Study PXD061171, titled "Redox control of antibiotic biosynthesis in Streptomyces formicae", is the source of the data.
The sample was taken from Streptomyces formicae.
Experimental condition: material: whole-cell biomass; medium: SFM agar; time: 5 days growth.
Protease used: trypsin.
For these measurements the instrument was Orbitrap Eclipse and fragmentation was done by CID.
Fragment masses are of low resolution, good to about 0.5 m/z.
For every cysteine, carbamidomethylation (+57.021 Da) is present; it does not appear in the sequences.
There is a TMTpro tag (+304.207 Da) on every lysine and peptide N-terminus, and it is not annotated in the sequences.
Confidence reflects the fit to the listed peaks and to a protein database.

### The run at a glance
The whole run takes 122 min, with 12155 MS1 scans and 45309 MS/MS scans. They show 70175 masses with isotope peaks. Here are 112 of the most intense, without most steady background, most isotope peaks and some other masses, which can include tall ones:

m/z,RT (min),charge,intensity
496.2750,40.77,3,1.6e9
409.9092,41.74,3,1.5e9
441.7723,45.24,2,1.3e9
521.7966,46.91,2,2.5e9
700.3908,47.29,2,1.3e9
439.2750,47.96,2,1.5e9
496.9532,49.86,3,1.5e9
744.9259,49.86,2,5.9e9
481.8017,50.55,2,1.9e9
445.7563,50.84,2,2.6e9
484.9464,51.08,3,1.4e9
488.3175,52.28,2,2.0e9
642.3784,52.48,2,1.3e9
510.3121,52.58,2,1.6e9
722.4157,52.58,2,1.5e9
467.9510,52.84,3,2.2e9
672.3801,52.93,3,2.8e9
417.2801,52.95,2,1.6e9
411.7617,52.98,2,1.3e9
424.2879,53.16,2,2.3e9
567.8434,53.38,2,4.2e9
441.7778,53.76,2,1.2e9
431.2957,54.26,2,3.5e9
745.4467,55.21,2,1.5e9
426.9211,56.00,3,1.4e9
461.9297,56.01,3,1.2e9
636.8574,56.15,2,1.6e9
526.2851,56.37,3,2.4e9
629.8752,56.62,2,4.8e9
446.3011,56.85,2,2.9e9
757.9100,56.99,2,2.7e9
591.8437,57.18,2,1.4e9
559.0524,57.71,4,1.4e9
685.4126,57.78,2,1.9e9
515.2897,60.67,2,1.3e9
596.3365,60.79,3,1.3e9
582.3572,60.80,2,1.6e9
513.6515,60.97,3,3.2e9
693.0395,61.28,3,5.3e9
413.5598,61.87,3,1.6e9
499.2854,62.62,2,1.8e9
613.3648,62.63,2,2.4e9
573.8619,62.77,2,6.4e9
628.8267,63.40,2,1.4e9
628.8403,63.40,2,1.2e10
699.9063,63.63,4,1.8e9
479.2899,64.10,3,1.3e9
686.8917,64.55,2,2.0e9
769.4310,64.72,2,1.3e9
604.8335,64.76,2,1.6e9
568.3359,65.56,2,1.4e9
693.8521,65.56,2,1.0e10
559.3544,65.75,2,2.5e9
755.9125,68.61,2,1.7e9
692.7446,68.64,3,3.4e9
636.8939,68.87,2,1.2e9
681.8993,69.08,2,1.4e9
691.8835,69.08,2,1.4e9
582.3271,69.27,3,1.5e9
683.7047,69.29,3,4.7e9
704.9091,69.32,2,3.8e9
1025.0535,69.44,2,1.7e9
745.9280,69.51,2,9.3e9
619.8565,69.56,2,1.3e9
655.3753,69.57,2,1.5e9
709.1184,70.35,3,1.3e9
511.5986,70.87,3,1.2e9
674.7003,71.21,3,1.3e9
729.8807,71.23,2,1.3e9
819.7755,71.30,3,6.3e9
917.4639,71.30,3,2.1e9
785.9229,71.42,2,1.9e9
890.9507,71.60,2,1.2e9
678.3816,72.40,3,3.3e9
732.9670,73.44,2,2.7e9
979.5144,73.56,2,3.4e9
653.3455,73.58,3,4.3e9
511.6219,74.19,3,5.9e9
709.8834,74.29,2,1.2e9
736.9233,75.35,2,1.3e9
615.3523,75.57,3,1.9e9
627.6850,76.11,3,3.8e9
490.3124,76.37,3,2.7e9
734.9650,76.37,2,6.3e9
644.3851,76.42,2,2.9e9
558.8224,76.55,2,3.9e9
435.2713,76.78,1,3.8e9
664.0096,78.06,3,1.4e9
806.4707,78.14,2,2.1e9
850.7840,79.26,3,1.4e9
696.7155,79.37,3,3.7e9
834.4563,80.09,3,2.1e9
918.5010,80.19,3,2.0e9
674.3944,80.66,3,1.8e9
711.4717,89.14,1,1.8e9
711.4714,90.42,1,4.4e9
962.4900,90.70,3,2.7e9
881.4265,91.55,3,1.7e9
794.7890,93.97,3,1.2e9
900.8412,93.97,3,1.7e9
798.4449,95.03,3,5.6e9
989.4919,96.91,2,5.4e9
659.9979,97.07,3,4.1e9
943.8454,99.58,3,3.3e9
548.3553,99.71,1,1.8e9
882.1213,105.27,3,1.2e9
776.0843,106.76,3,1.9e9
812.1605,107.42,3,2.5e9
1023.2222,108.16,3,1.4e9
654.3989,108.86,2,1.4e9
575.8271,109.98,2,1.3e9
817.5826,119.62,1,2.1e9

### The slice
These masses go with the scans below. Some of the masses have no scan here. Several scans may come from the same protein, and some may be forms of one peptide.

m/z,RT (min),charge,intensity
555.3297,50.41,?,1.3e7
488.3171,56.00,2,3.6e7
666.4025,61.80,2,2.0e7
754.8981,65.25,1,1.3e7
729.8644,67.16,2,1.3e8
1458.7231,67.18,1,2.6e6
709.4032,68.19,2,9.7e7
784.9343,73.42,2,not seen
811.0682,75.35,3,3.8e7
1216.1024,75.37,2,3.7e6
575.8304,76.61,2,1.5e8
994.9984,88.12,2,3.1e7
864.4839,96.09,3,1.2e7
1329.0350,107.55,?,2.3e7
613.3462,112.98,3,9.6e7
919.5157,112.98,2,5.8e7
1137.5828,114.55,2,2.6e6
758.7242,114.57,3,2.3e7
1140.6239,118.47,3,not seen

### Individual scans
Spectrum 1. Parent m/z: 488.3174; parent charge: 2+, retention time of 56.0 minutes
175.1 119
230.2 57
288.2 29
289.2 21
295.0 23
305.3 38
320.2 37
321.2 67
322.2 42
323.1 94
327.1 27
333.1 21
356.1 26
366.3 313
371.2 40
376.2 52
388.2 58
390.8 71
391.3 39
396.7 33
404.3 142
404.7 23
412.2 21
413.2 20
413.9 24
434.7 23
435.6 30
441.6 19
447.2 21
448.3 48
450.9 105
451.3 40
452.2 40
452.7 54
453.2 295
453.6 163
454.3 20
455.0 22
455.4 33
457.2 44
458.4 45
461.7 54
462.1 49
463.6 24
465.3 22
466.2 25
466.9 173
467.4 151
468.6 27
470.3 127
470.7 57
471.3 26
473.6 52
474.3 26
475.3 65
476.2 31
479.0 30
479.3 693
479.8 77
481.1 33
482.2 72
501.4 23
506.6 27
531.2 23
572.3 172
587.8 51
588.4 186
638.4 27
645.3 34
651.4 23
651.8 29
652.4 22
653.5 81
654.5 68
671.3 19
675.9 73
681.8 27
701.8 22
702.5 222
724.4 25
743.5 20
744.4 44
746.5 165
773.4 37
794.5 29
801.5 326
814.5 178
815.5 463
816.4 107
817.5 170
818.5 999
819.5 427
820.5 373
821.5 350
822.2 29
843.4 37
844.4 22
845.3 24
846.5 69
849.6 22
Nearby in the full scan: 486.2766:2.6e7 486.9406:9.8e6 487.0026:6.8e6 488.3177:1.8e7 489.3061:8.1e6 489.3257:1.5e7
Proposed peptides:
#1 VALGGVR (prob. 95%)
Protein: Lon protease (lon, A0ABY3WGJ4)
Fragment matches: 175.1: y1; 371.2: y4-NH3; 376.2: a1; 388.2: y4; 404.3: b1; 475.3: b2; 479.3: p-H2O^2; 501.4: y5; 572.3: y6; 588.4: b3; 702.5: b5; 801.5: b6

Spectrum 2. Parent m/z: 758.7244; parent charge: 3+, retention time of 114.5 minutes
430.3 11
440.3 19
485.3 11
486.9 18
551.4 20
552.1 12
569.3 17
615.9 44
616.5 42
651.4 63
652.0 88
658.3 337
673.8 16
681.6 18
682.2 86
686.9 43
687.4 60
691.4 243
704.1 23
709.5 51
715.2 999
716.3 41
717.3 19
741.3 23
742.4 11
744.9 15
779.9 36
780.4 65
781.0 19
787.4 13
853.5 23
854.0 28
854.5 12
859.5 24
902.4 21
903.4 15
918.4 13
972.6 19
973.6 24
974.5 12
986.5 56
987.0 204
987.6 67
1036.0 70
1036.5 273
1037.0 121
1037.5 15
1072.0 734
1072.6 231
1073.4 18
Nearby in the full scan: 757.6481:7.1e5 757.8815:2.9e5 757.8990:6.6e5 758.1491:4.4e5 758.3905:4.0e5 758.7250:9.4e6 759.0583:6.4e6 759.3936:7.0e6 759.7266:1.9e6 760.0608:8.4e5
Proposed peptides:
#1 QIVDVLEEAADAFEHVAN (prob. 99%)
Protein: DUF47 domain-containing protein (J4032_34990, A0ABY3WTK0)
Fragment matches: 651.4: b9^2; 652.0: y12^2; 686.9: b10^2; 779.9: b12^2; 853.5: b13^2; 859.5: b5; 902.4: y8; 903.4: y8 isotope; 973.6: y9; 974.5: y9 isotope; 986.5: b15^2; 1036.5: b16^2; 1072.0: b17^2

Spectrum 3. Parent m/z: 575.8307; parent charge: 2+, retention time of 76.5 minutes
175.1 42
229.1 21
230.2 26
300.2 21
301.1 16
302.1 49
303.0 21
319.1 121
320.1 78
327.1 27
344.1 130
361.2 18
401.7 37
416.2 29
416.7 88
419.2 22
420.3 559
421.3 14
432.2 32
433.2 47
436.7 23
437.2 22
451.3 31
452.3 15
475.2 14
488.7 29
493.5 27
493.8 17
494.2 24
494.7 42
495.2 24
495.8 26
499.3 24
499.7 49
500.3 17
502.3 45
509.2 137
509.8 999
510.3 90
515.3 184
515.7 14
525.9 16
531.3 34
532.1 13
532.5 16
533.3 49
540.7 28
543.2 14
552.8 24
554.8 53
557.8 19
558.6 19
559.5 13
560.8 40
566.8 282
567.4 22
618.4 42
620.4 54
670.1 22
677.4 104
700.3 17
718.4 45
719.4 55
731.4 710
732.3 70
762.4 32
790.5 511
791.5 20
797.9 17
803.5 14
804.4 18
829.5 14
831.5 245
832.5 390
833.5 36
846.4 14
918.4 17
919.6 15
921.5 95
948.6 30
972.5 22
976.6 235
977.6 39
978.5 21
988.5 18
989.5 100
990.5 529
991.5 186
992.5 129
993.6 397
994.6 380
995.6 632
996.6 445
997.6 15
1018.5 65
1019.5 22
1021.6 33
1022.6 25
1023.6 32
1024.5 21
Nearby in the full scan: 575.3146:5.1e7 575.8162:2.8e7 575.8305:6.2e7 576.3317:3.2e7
Proposed peptides:
#1 DLSGLWR (prob. 98%)
Protein: Putative cytochrome P450 hydroxylase (KY5_0913, A0A291Q2F7)
Fragment matches: 175.1: y1; 344.1: y2-NH3; 361.2: y2; 420.3: b1; 421.3: b1 isotope; 515.3: b2-H2O; 531.3: y4; 533.3: b2; 566.8: p-H2O^2; 618.4: y5; 620.4: b3; 677.4: b4; 731.4: y6; 732.3: y6 isotope; 790.5: b5; 791.5: b5 isotope; 948.6: a6; 976.6: b6; 977.6: b6 isotope

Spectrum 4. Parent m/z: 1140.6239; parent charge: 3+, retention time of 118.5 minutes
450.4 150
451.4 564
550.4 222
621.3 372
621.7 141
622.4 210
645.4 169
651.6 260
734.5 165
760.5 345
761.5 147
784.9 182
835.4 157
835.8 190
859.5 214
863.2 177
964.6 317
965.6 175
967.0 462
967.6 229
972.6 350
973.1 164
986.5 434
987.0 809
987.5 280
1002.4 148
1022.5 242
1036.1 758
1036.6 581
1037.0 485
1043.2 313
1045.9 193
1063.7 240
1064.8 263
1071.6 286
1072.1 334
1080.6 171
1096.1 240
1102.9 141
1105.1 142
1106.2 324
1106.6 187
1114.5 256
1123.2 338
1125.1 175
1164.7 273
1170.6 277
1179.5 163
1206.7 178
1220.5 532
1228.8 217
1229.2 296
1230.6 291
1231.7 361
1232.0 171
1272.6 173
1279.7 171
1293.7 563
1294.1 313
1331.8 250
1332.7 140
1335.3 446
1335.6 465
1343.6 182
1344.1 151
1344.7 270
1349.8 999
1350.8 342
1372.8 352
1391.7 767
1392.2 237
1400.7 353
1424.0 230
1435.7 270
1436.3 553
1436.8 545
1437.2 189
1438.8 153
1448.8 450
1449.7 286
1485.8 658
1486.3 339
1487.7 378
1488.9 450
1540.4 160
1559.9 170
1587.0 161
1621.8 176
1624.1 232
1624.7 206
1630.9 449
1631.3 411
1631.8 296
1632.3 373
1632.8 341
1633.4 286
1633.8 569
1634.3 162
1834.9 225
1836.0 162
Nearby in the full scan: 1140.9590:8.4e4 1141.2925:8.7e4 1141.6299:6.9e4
Compared with scan 2, this peptide measures about 1145.70 Da heavier. The peaks in common include that scan's b5, b15^2, b16^2 and b17^2.
Proposed peptides:
#1 QIVDVLEEAADAFEHVANTVETIAVK (prob. 99%)
Protein: DUF47 domain-containing protein (J4032_34990, A0ABY3WTK0)
Fragment matches: 451.4: y1; 550.4: y2; 621.3: y3; 645.4: b3; 734.5: y4; 760.5: b4; 761.5: b4 isotope; 835.4: y5; 859.5: b5; 964.6: y6; 965.6: y6 isotope; 967.0: y15^2; 972.6: b6; 986.5: b15^2; 1036.1: b16^2; 1063.7: y7; 1071.6: b17^2; 1096.1: y18^2; 1164.7: y8; 1179.5: b19^2; 1228.8: b20^2; 1230.6: b8; 1293.7: b21^2; 1331.8: y10-H2O; 1332.7: y10-H2O isotope; 1343.6: b22^2; 1349.8: y10; 1350.8: y10 isotope; 1372.8: b10; 1400.7: b23^2; 1435.7: b24^2; 1448.8: y11; 1449.7: y11 isotope; 1487.7: b11; 1834.9: b14; 1836.0: b14 isotope

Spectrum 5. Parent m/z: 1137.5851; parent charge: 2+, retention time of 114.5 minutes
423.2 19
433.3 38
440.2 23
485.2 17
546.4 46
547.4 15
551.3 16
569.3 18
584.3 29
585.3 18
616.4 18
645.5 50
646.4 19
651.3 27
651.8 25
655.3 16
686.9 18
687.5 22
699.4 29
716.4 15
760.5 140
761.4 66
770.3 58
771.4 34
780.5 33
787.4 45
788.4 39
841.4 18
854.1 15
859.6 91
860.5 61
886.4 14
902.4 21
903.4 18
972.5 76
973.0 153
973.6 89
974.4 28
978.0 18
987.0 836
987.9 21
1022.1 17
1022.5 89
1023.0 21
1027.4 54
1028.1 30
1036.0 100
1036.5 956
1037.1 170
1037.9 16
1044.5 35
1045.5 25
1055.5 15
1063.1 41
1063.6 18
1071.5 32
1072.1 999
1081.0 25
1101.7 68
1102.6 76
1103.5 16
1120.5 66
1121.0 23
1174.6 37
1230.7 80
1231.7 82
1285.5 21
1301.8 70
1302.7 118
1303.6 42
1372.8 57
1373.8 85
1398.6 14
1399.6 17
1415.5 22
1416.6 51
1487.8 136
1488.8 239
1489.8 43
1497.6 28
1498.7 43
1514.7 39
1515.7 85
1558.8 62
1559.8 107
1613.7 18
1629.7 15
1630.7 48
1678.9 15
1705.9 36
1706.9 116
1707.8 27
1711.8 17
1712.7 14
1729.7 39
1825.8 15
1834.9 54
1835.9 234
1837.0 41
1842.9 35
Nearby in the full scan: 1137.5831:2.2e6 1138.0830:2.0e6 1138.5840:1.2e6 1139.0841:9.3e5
Same neutral mass as scan 2, at another charge and at about the same time. Recurring here: scan 2's b5, b16^2, y8, y9 and y12^2.
Proposed peptides:
#1 QIVDVLEEAADAFEHVAN (prob. 99%)
Protein: DUF47 domain-containing protein (J4032_34990, A0ABY3WTK0)
Fragment matches: 433.3: b1; 440.2: y4; 546.4: b2; 547.4: b2 isotope; 569.3: y5; 645.5: b3; 646.4: b3 isotope; 651.8: y12^2; 760.5: b4; 761.4: b4 isotope; 770.3: y7-NH3; 771.4: y7-NH3 isotope; 787.4: y7; 859.6: b5; 860.5: b5 isotope; 902.4: y8; 972.5: b6; 973.6: y9; 974.4: y9 isotope; 1027.4: y10-NH3; 1036.5: b16^2; 1044.5: y10; 1045.5: y10 isotope; 1101.7: b7; 1230.7: b8; 1285.5: y12-NH3; 1301.8: b9; 1302.7: y12; 1303.6: y12 isotope; 1372.8: b10; 1487.8: b11; 1497.6: y14-NH3; 1514.7: y14; 1558.8: b12; 1705.9: b13; 1834.9: b14

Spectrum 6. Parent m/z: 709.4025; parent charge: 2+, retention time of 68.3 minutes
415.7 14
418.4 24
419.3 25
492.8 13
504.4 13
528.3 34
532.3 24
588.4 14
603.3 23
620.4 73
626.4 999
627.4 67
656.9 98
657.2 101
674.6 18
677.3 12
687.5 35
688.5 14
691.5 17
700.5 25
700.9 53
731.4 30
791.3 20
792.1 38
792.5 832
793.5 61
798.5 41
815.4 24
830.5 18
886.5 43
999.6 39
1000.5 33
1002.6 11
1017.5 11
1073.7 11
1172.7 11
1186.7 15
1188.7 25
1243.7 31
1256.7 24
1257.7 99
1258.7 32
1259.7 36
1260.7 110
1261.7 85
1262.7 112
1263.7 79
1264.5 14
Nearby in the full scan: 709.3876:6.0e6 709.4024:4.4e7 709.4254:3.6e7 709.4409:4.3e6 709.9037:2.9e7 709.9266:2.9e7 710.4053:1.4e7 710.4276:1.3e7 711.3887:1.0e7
Proposed peptides:
#1 LSDGDPGALIR (prob. 99%)
Protein: Lon protease (lon, A0ABY3WGJ4)
Fragment matches: 418.4: b1; 603.3: b3-NH3; 620.4: b3; 626.4: y6; 627.4: y6 isotope; 700.5: p-H2O^2; 792.5: b5; 793.5: b5 isotope; 798.5: y8; 999.6: b8-H2O; 1017.5: b8; 1243.7: b10

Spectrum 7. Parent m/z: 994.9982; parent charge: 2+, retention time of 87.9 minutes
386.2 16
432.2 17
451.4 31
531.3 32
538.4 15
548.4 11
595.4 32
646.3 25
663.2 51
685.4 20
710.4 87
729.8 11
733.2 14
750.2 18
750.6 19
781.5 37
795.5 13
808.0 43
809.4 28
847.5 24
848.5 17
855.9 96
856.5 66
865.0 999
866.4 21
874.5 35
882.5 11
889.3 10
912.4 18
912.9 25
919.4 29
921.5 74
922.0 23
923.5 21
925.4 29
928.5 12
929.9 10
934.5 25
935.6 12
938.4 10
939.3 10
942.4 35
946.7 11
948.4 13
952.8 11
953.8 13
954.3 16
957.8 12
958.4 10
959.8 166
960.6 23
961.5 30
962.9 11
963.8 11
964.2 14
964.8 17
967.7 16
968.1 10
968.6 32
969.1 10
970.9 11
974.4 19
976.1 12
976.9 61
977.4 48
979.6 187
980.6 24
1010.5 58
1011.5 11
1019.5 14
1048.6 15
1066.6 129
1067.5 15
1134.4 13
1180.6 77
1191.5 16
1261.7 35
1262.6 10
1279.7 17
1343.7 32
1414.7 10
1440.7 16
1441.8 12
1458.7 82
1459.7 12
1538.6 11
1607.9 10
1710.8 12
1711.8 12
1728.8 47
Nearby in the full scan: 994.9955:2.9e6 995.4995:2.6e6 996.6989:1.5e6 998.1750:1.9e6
Proposed peptides: no reliable match

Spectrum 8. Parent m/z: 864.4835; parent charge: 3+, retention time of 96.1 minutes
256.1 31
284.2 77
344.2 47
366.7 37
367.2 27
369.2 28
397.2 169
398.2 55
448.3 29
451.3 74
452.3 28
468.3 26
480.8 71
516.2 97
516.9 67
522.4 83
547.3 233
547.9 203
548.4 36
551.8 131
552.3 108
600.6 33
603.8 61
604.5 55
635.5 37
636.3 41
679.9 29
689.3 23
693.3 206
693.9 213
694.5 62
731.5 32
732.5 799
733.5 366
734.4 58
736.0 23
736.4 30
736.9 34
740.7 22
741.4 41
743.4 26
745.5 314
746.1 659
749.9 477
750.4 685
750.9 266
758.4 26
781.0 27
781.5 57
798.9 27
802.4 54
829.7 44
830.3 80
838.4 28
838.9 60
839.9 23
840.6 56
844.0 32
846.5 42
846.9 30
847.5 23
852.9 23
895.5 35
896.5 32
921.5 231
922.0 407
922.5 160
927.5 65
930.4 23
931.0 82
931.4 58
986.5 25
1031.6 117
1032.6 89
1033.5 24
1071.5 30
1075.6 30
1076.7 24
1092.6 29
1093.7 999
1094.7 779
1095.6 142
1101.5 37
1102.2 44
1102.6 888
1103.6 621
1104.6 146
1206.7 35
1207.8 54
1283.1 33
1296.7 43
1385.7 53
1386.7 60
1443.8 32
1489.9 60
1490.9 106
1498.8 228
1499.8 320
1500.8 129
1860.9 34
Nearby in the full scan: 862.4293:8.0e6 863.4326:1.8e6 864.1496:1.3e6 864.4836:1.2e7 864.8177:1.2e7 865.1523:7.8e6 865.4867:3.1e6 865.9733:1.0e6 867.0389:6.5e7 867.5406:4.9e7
Proposed peptides:
#1 ESDPLGGAAPWLPTYPIAK (prob. 99%)
Protein: UDP-glucose 4-epimerase (KY5_0512, A0A291Q1C5)
Fragment matches: 451.3: y1; 452.3: y1 isotope; 516.2: b8^2; 522.4: y2; 547.3: y7^2; 551.8: b9^2; 635.5: y3; 636.3: b3; 693.3: b11^2; 732.5: y4; 745.5: y10^2; 750.4: b12^2; 781.0: y11^2; 846.5: b5; 895.5: y5; 931.0: b15^2; 1031.6: b8; 1032.6: b8 isotope; 1075.6: y7-H2O; 1093.7: y7; 1094.7: y7 isotope; 1102.6: b9; 1103.6: b9 isotope; 1385.7: b11; 1489.9: y10; 1498.8: b12

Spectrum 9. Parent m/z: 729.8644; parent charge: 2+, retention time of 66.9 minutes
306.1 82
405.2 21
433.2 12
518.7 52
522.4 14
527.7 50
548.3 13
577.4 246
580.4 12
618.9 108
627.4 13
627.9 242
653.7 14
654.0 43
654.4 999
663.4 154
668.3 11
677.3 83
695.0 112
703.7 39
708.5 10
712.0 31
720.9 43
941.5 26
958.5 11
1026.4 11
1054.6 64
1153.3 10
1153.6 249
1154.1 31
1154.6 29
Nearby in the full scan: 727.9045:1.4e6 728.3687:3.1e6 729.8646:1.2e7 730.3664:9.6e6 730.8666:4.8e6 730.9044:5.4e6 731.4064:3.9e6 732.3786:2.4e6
Proposed peptides:
#1 QFCGGSLVTAD (prob. 99%)
Protein: Secreted trypsin-like serine protease (KY5_4673c, A0A291QDB6)
Fragment matches: 306.1: y3; 405.2: y4; 580.4: b2; 720.9: p-H2O^2; 941.5: b6; 1054.6: b7; 1153.6: b8

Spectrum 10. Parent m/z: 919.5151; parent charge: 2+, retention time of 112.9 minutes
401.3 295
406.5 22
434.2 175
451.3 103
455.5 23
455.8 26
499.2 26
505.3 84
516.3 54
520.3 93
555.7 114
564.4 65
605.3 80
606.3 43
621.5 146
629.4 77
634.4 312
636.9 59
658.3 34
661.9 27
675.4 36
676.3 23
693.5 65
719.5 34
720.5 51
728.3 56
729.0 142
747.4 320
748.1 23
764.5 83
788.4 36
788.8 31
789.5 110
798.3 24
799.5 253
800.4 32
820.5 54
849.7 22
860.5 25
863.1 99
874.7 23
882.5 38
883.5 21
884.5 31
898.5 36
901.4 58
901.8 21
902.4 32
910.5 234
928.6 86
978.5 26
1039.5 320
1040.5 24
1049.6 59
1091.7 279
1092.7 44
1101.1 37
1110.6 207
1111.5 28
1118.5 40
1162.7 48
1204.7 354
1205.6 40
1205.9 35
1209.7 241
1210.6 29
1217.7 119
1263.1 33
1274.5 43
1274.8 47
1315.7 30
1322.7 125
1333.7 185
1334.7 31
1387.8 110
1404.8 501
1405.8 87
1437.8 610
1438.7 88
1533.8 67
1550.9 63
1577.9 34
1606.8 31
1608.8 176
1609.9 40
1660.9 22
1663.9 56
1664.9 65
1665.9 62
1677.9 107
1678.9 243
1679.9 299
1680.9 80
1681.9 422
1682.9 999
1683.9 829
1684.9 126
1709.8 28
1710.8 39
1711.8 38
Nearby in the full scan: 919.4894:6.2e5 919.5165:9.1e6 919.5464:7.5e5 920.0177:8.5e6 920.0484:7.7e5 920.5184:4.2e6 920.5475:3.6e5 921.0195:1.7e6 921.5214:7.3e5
Proposed peptides:
#1 EAELYEAVLDLLR (prob. 99%)
Protein: Transcriptional regulator, TetR family (KY5_3367c, A0A291QA88)
Fragment matches: 401.3: y3; 434.2: b1; 499.2: y4-NH3; 505.3: b2; 516.3: y4; 629.4: y5; 634.4: b3; 719.5: a4; 747.4: b4; 799.5: y7; 800.4: y7 isotope; 882.5: a5; 928.6: y8; 1039.5: b6; 1040.5: b6 isotope; 1091.7: y9; 1110.6: b7; 1111.5: b7 isotope; 1204.7: y10; 1205.6: y10 isotope; 1209.7: b8; 1210.6: b8 isotope; 1315.7: y11-H2O; 1322.7: b9; 1333.7: y11; 1334.7: y11 isotope; 1387.8: y12-NH3; 1404.8: y12; 1405.8: y12 isotope; 1437.8: b10; 1438.7: b10 isotope; 1550.9: b11; 1663.9: b12; 1664.9: b12 isotope

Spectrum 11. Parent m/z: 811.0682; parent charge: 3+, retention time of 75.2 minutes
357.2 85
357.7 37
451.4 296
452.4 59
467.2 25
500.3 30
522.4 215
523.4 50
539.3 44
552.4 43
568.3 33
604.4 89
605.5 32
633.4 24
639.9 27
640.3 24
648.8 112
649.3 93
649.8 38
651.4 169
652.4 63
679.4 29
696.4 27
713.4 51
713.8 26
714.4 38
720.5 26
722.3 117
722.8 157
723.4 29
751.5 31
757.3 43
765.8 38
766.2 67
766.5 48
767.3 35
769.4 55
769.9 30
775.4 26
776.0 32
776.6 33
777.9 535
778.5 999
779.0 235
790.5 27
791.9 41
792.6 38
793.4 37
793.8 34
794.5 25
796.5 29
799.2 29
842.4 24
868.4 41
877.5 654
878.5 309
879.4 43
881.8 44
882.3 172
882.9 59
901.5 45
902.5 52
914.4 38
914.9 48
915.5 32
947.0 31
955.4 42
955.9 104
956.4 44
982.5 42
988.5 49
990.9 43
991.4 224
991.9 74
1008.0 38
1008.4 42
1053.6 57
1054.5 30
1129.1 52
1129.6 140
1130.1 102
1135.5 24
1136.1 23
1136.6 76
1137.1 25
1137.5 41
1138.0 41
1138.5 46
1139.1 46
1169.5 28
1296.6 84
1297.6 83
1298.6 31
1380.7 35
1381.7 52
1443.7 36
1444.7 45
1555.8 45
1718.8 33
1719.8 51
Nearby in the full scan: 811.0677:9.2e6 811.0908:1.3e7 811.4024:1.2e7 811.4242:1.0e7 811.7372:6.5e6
Proposed peptides:
#1 GTDTSTWDGAFSSYEAK (prob. 90%)
Protein: Leucine--tRNA ligase (leuS, A0A291Q861)
Fragment matches: 451.4: y1; 452.4: y1 isotope; 522.4: y2; 523.4: y2 isotope; 633.4: y3-H2O; 648.8: b10^2; 651.4: y3; 652.4: y3 isotope; 679.4: b4; 722.8: b11^2; 766.5: b5; 796.5: y4-H2O; 882.3: b14-H2O^2 or b14-NH3^2; 901.5: y5; 955.9: b15^2; 988.5: y6; 991.4: b16^2; 1053.6: b7; 1054.5: b7 isotope; 1135.5: y7; 1296.6: b10; 1297.6: b10 isotope; 1443.7: b11

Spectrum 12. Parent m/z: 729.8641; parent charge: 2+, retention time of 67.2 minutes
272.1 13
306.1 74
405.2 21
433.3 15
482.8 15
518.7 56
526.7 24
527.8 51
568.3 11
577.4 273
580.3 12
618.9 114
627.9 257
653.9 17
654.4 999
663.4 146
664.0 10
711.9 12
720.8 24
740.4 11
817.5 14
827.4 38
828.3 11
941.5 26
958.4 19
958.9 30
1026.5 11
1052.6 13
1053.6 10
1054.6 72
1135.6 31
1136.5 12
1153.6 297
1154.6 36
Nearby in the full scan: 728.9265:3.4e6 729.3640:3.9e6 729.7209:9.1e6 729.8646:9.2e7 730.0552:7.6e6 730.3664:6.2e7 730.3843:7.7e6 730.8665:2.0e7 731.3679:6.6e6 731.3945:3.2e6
The same precursor as scan 9 and at about the same time. Recurring here: that scan's b2, b6, b7, b8, y3 and y4.
Proposed peptides:
#1 QFCGGSLVTAD (prob. 99%)
Protein: Secreted trypsin-like serine protease (KY5_4673c, A0A291QDB6)
Fragment matches: 306.1: y3; 405.2: y4; 433.3: b1; 580.3: b2; 720.8: p-H2O^2; 740.4: b3; 941.5: b6; 1054.6: b7; 1135.6: b8-H2O; 1153.6: b8; 1154.6: b8 isotope

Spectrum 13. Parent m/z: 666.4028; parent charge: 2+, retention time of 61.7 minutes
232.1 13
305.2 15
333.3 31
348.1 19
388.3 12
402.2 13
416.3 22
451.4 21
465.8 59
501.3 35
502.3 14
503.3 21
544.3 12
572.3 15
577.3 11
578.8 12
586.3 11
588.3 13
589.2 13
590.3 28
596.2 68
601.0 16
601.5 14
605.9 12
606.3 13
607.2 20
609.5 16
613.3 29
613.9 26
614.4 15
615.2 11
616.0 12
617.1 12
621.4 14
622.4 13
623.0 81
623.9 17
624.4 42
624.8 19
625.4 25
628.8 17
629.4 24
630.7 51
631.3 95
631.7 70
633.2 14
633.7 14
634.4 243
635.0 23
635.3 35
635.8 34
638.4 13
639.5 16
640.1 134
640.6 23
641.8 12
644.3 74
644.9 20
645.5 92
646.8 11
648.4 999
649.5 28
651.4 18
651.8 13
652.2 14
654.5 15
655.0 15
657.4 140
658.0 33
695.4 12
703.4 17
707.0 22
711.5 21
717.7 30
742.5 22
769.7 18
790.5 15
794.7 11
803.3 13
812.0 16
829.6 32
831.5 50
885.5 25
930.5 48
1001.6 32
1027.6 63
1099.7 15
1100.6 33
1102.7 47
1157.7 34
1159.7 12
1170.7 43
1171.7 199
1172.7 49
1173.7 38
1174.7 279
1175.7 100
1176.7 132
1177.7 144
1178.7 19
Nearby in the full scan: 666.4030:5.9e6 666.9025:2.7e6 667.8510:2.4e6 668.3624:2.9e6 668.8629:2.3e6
Proposed peptides:
#1 PTSLQVAVGR (prob. 90%)
Protein: Secreted trypsin-like serine protease (KY5_4673c, A0A291QDB6)
Fragment matches: 501.3: y5; 502.3: y5 isotope; 503.3: b2; 590.3: b3; 629.4: y6; 657.4: p-H2O^2; 742.5: y7; 829.6: y8; 831.5: b5; 1001.6: b7; 1100.6: b8; 1157.7: b9

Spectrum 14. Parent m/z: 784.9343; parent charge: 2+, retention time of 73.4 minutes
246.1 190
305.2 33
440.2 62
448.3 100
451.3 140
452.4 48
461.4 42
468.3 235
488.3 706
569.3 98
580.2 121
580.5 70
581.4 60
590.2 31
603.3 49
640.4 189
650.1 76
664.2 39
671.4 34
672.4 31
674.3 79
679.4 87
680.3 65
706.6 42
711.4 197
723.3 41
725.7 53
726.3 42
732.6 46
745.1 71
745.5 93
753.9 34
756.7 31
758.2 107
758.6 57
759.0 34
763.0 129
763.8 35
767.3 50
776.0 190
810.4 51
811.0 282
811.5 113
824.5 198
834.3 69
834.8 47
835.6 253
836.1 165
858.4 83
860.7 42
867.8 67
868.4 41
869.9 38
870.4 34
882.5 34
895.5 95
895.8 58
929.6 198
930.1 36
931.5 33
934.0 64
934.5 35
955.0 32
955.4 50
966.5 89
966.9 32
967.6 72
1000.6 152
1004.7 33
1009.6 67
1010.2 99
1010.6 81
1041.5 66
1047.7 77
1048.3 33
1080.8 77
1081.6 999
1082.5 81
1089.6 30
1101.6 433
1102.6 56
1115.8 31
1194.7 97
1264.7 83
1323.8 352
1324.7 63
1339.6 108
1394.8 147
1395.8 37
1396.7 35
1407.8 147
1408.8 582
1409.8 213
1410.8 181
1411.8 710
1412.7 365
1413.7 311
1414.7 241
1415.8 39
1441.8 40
Proposed peptides:
#1 YTAALAADIEAR (prob. 99%)
Protein: Leucine--tRNA ligase (leuS, A0A291Q861)
Fragment matches: 246.1: y2; 440.2: a1; 468.3: b1; 488.3: y4; 569.3: b2; 603.3: y5; 640.4: b3; 711.4: b4; 745.5: y7; 776.0: p-H2O^2; 824.5: b5; 858.4: y8; 895.5: b6; 929.6: y9; 966.5: b7; 1000.6: y10; 1081.6: b8; 1082.5: b8 isotope; 1101.6: y11; 1102.6: y11 isotope; 1194.7: b9; 1323.8: b10; 1324.7: b10 isotope; 1394.8: b11; 1395.8: b11 isotope

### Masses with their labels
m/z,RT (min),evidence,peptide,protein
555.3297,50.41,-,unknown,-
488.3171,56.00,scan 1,VALGGVR,lon
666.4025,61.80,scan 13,PTSLQVAVGR,Secreted trypsin-like serine protease (A0A291QDB6)
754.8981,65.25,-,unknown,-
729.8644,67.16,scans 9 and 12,QFCGGSLVTAD,Secreted trypsin-like serine protease (A0A291QDB6)
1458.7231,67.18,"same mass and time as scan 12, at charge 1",QFCGGSLVTAD,Secreted trypsin-like serine protease (A0A291QDB6)
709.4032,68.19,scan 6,LSDGDPGALIR,lon
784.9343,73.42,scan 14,YTAALAADIEAR,leuS
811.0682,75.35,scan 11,GTDTSTWDGAFSSYEAK,leuS
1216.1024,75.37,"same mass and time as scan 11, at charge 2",GTDTSTWDGAFSSYEAK,leuS
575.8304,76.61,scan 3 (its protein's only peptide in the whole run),DLSGLWR,Putative cytochrome P450 hydroxylase (A0A291Q2F7) (rests on one peptide)
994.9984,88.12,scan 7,unknown,-
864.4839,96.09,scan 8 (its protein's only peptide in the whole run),ESDPLGGAAPWLPTYPIAK,UDP-glucose 4-epimerase (A0A291Q1C5) (rests on one peptide)
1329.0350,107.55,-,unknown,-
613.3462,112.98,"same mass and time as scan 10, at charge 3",EAELYEAVLDLLR,"Transcriptional regulator, TetR family (A0A291QA88)"
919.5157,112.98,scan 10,EAELYEAVLDLLR,"Transcriptional regulator, TetR family (A0A291QA88)"
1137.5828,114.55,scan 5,QIVDVLEEAADAFEHVAN,DUF47 domain-containing protein (A0ABY3WTK0)
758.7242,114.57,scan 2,QIVDVLEEAADAFEHVAN,DUF47 domain-containing protein (A0ABY3WTK0)
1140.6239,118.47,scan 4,QIVDVLEEAADAFEHVANTVETIAVK,DUF47 domain-containing protein (A0ABY3WTK0)

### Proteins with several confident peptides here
- Scans 1 and 6: 2 peptides of Lon protease (lon, A0ABY3WGJ4). These scans cover residues 84-94 and 393-399 of its 804 residues.
- Scans 2, 4 and 5: 2 peptides of DUF47 domain-containing protein (J4032_34990, A0ABY3WTK0). These scans cover residues 179-204 of its 206 residues.
- Scans 9, 12 and 13: 2 peptides of Secreted trypsin-like serine protease (KY5_4673c, A0A291QDB6). These scans cover residues 68-78 and 97-106 of its 293 residues.
- Scans 11 and 14: 2 peptides of Leucine--tRNA ligase (leuS, A0A291Q861). These scans cover residues 18-29 and 463-479 of its 966 residues.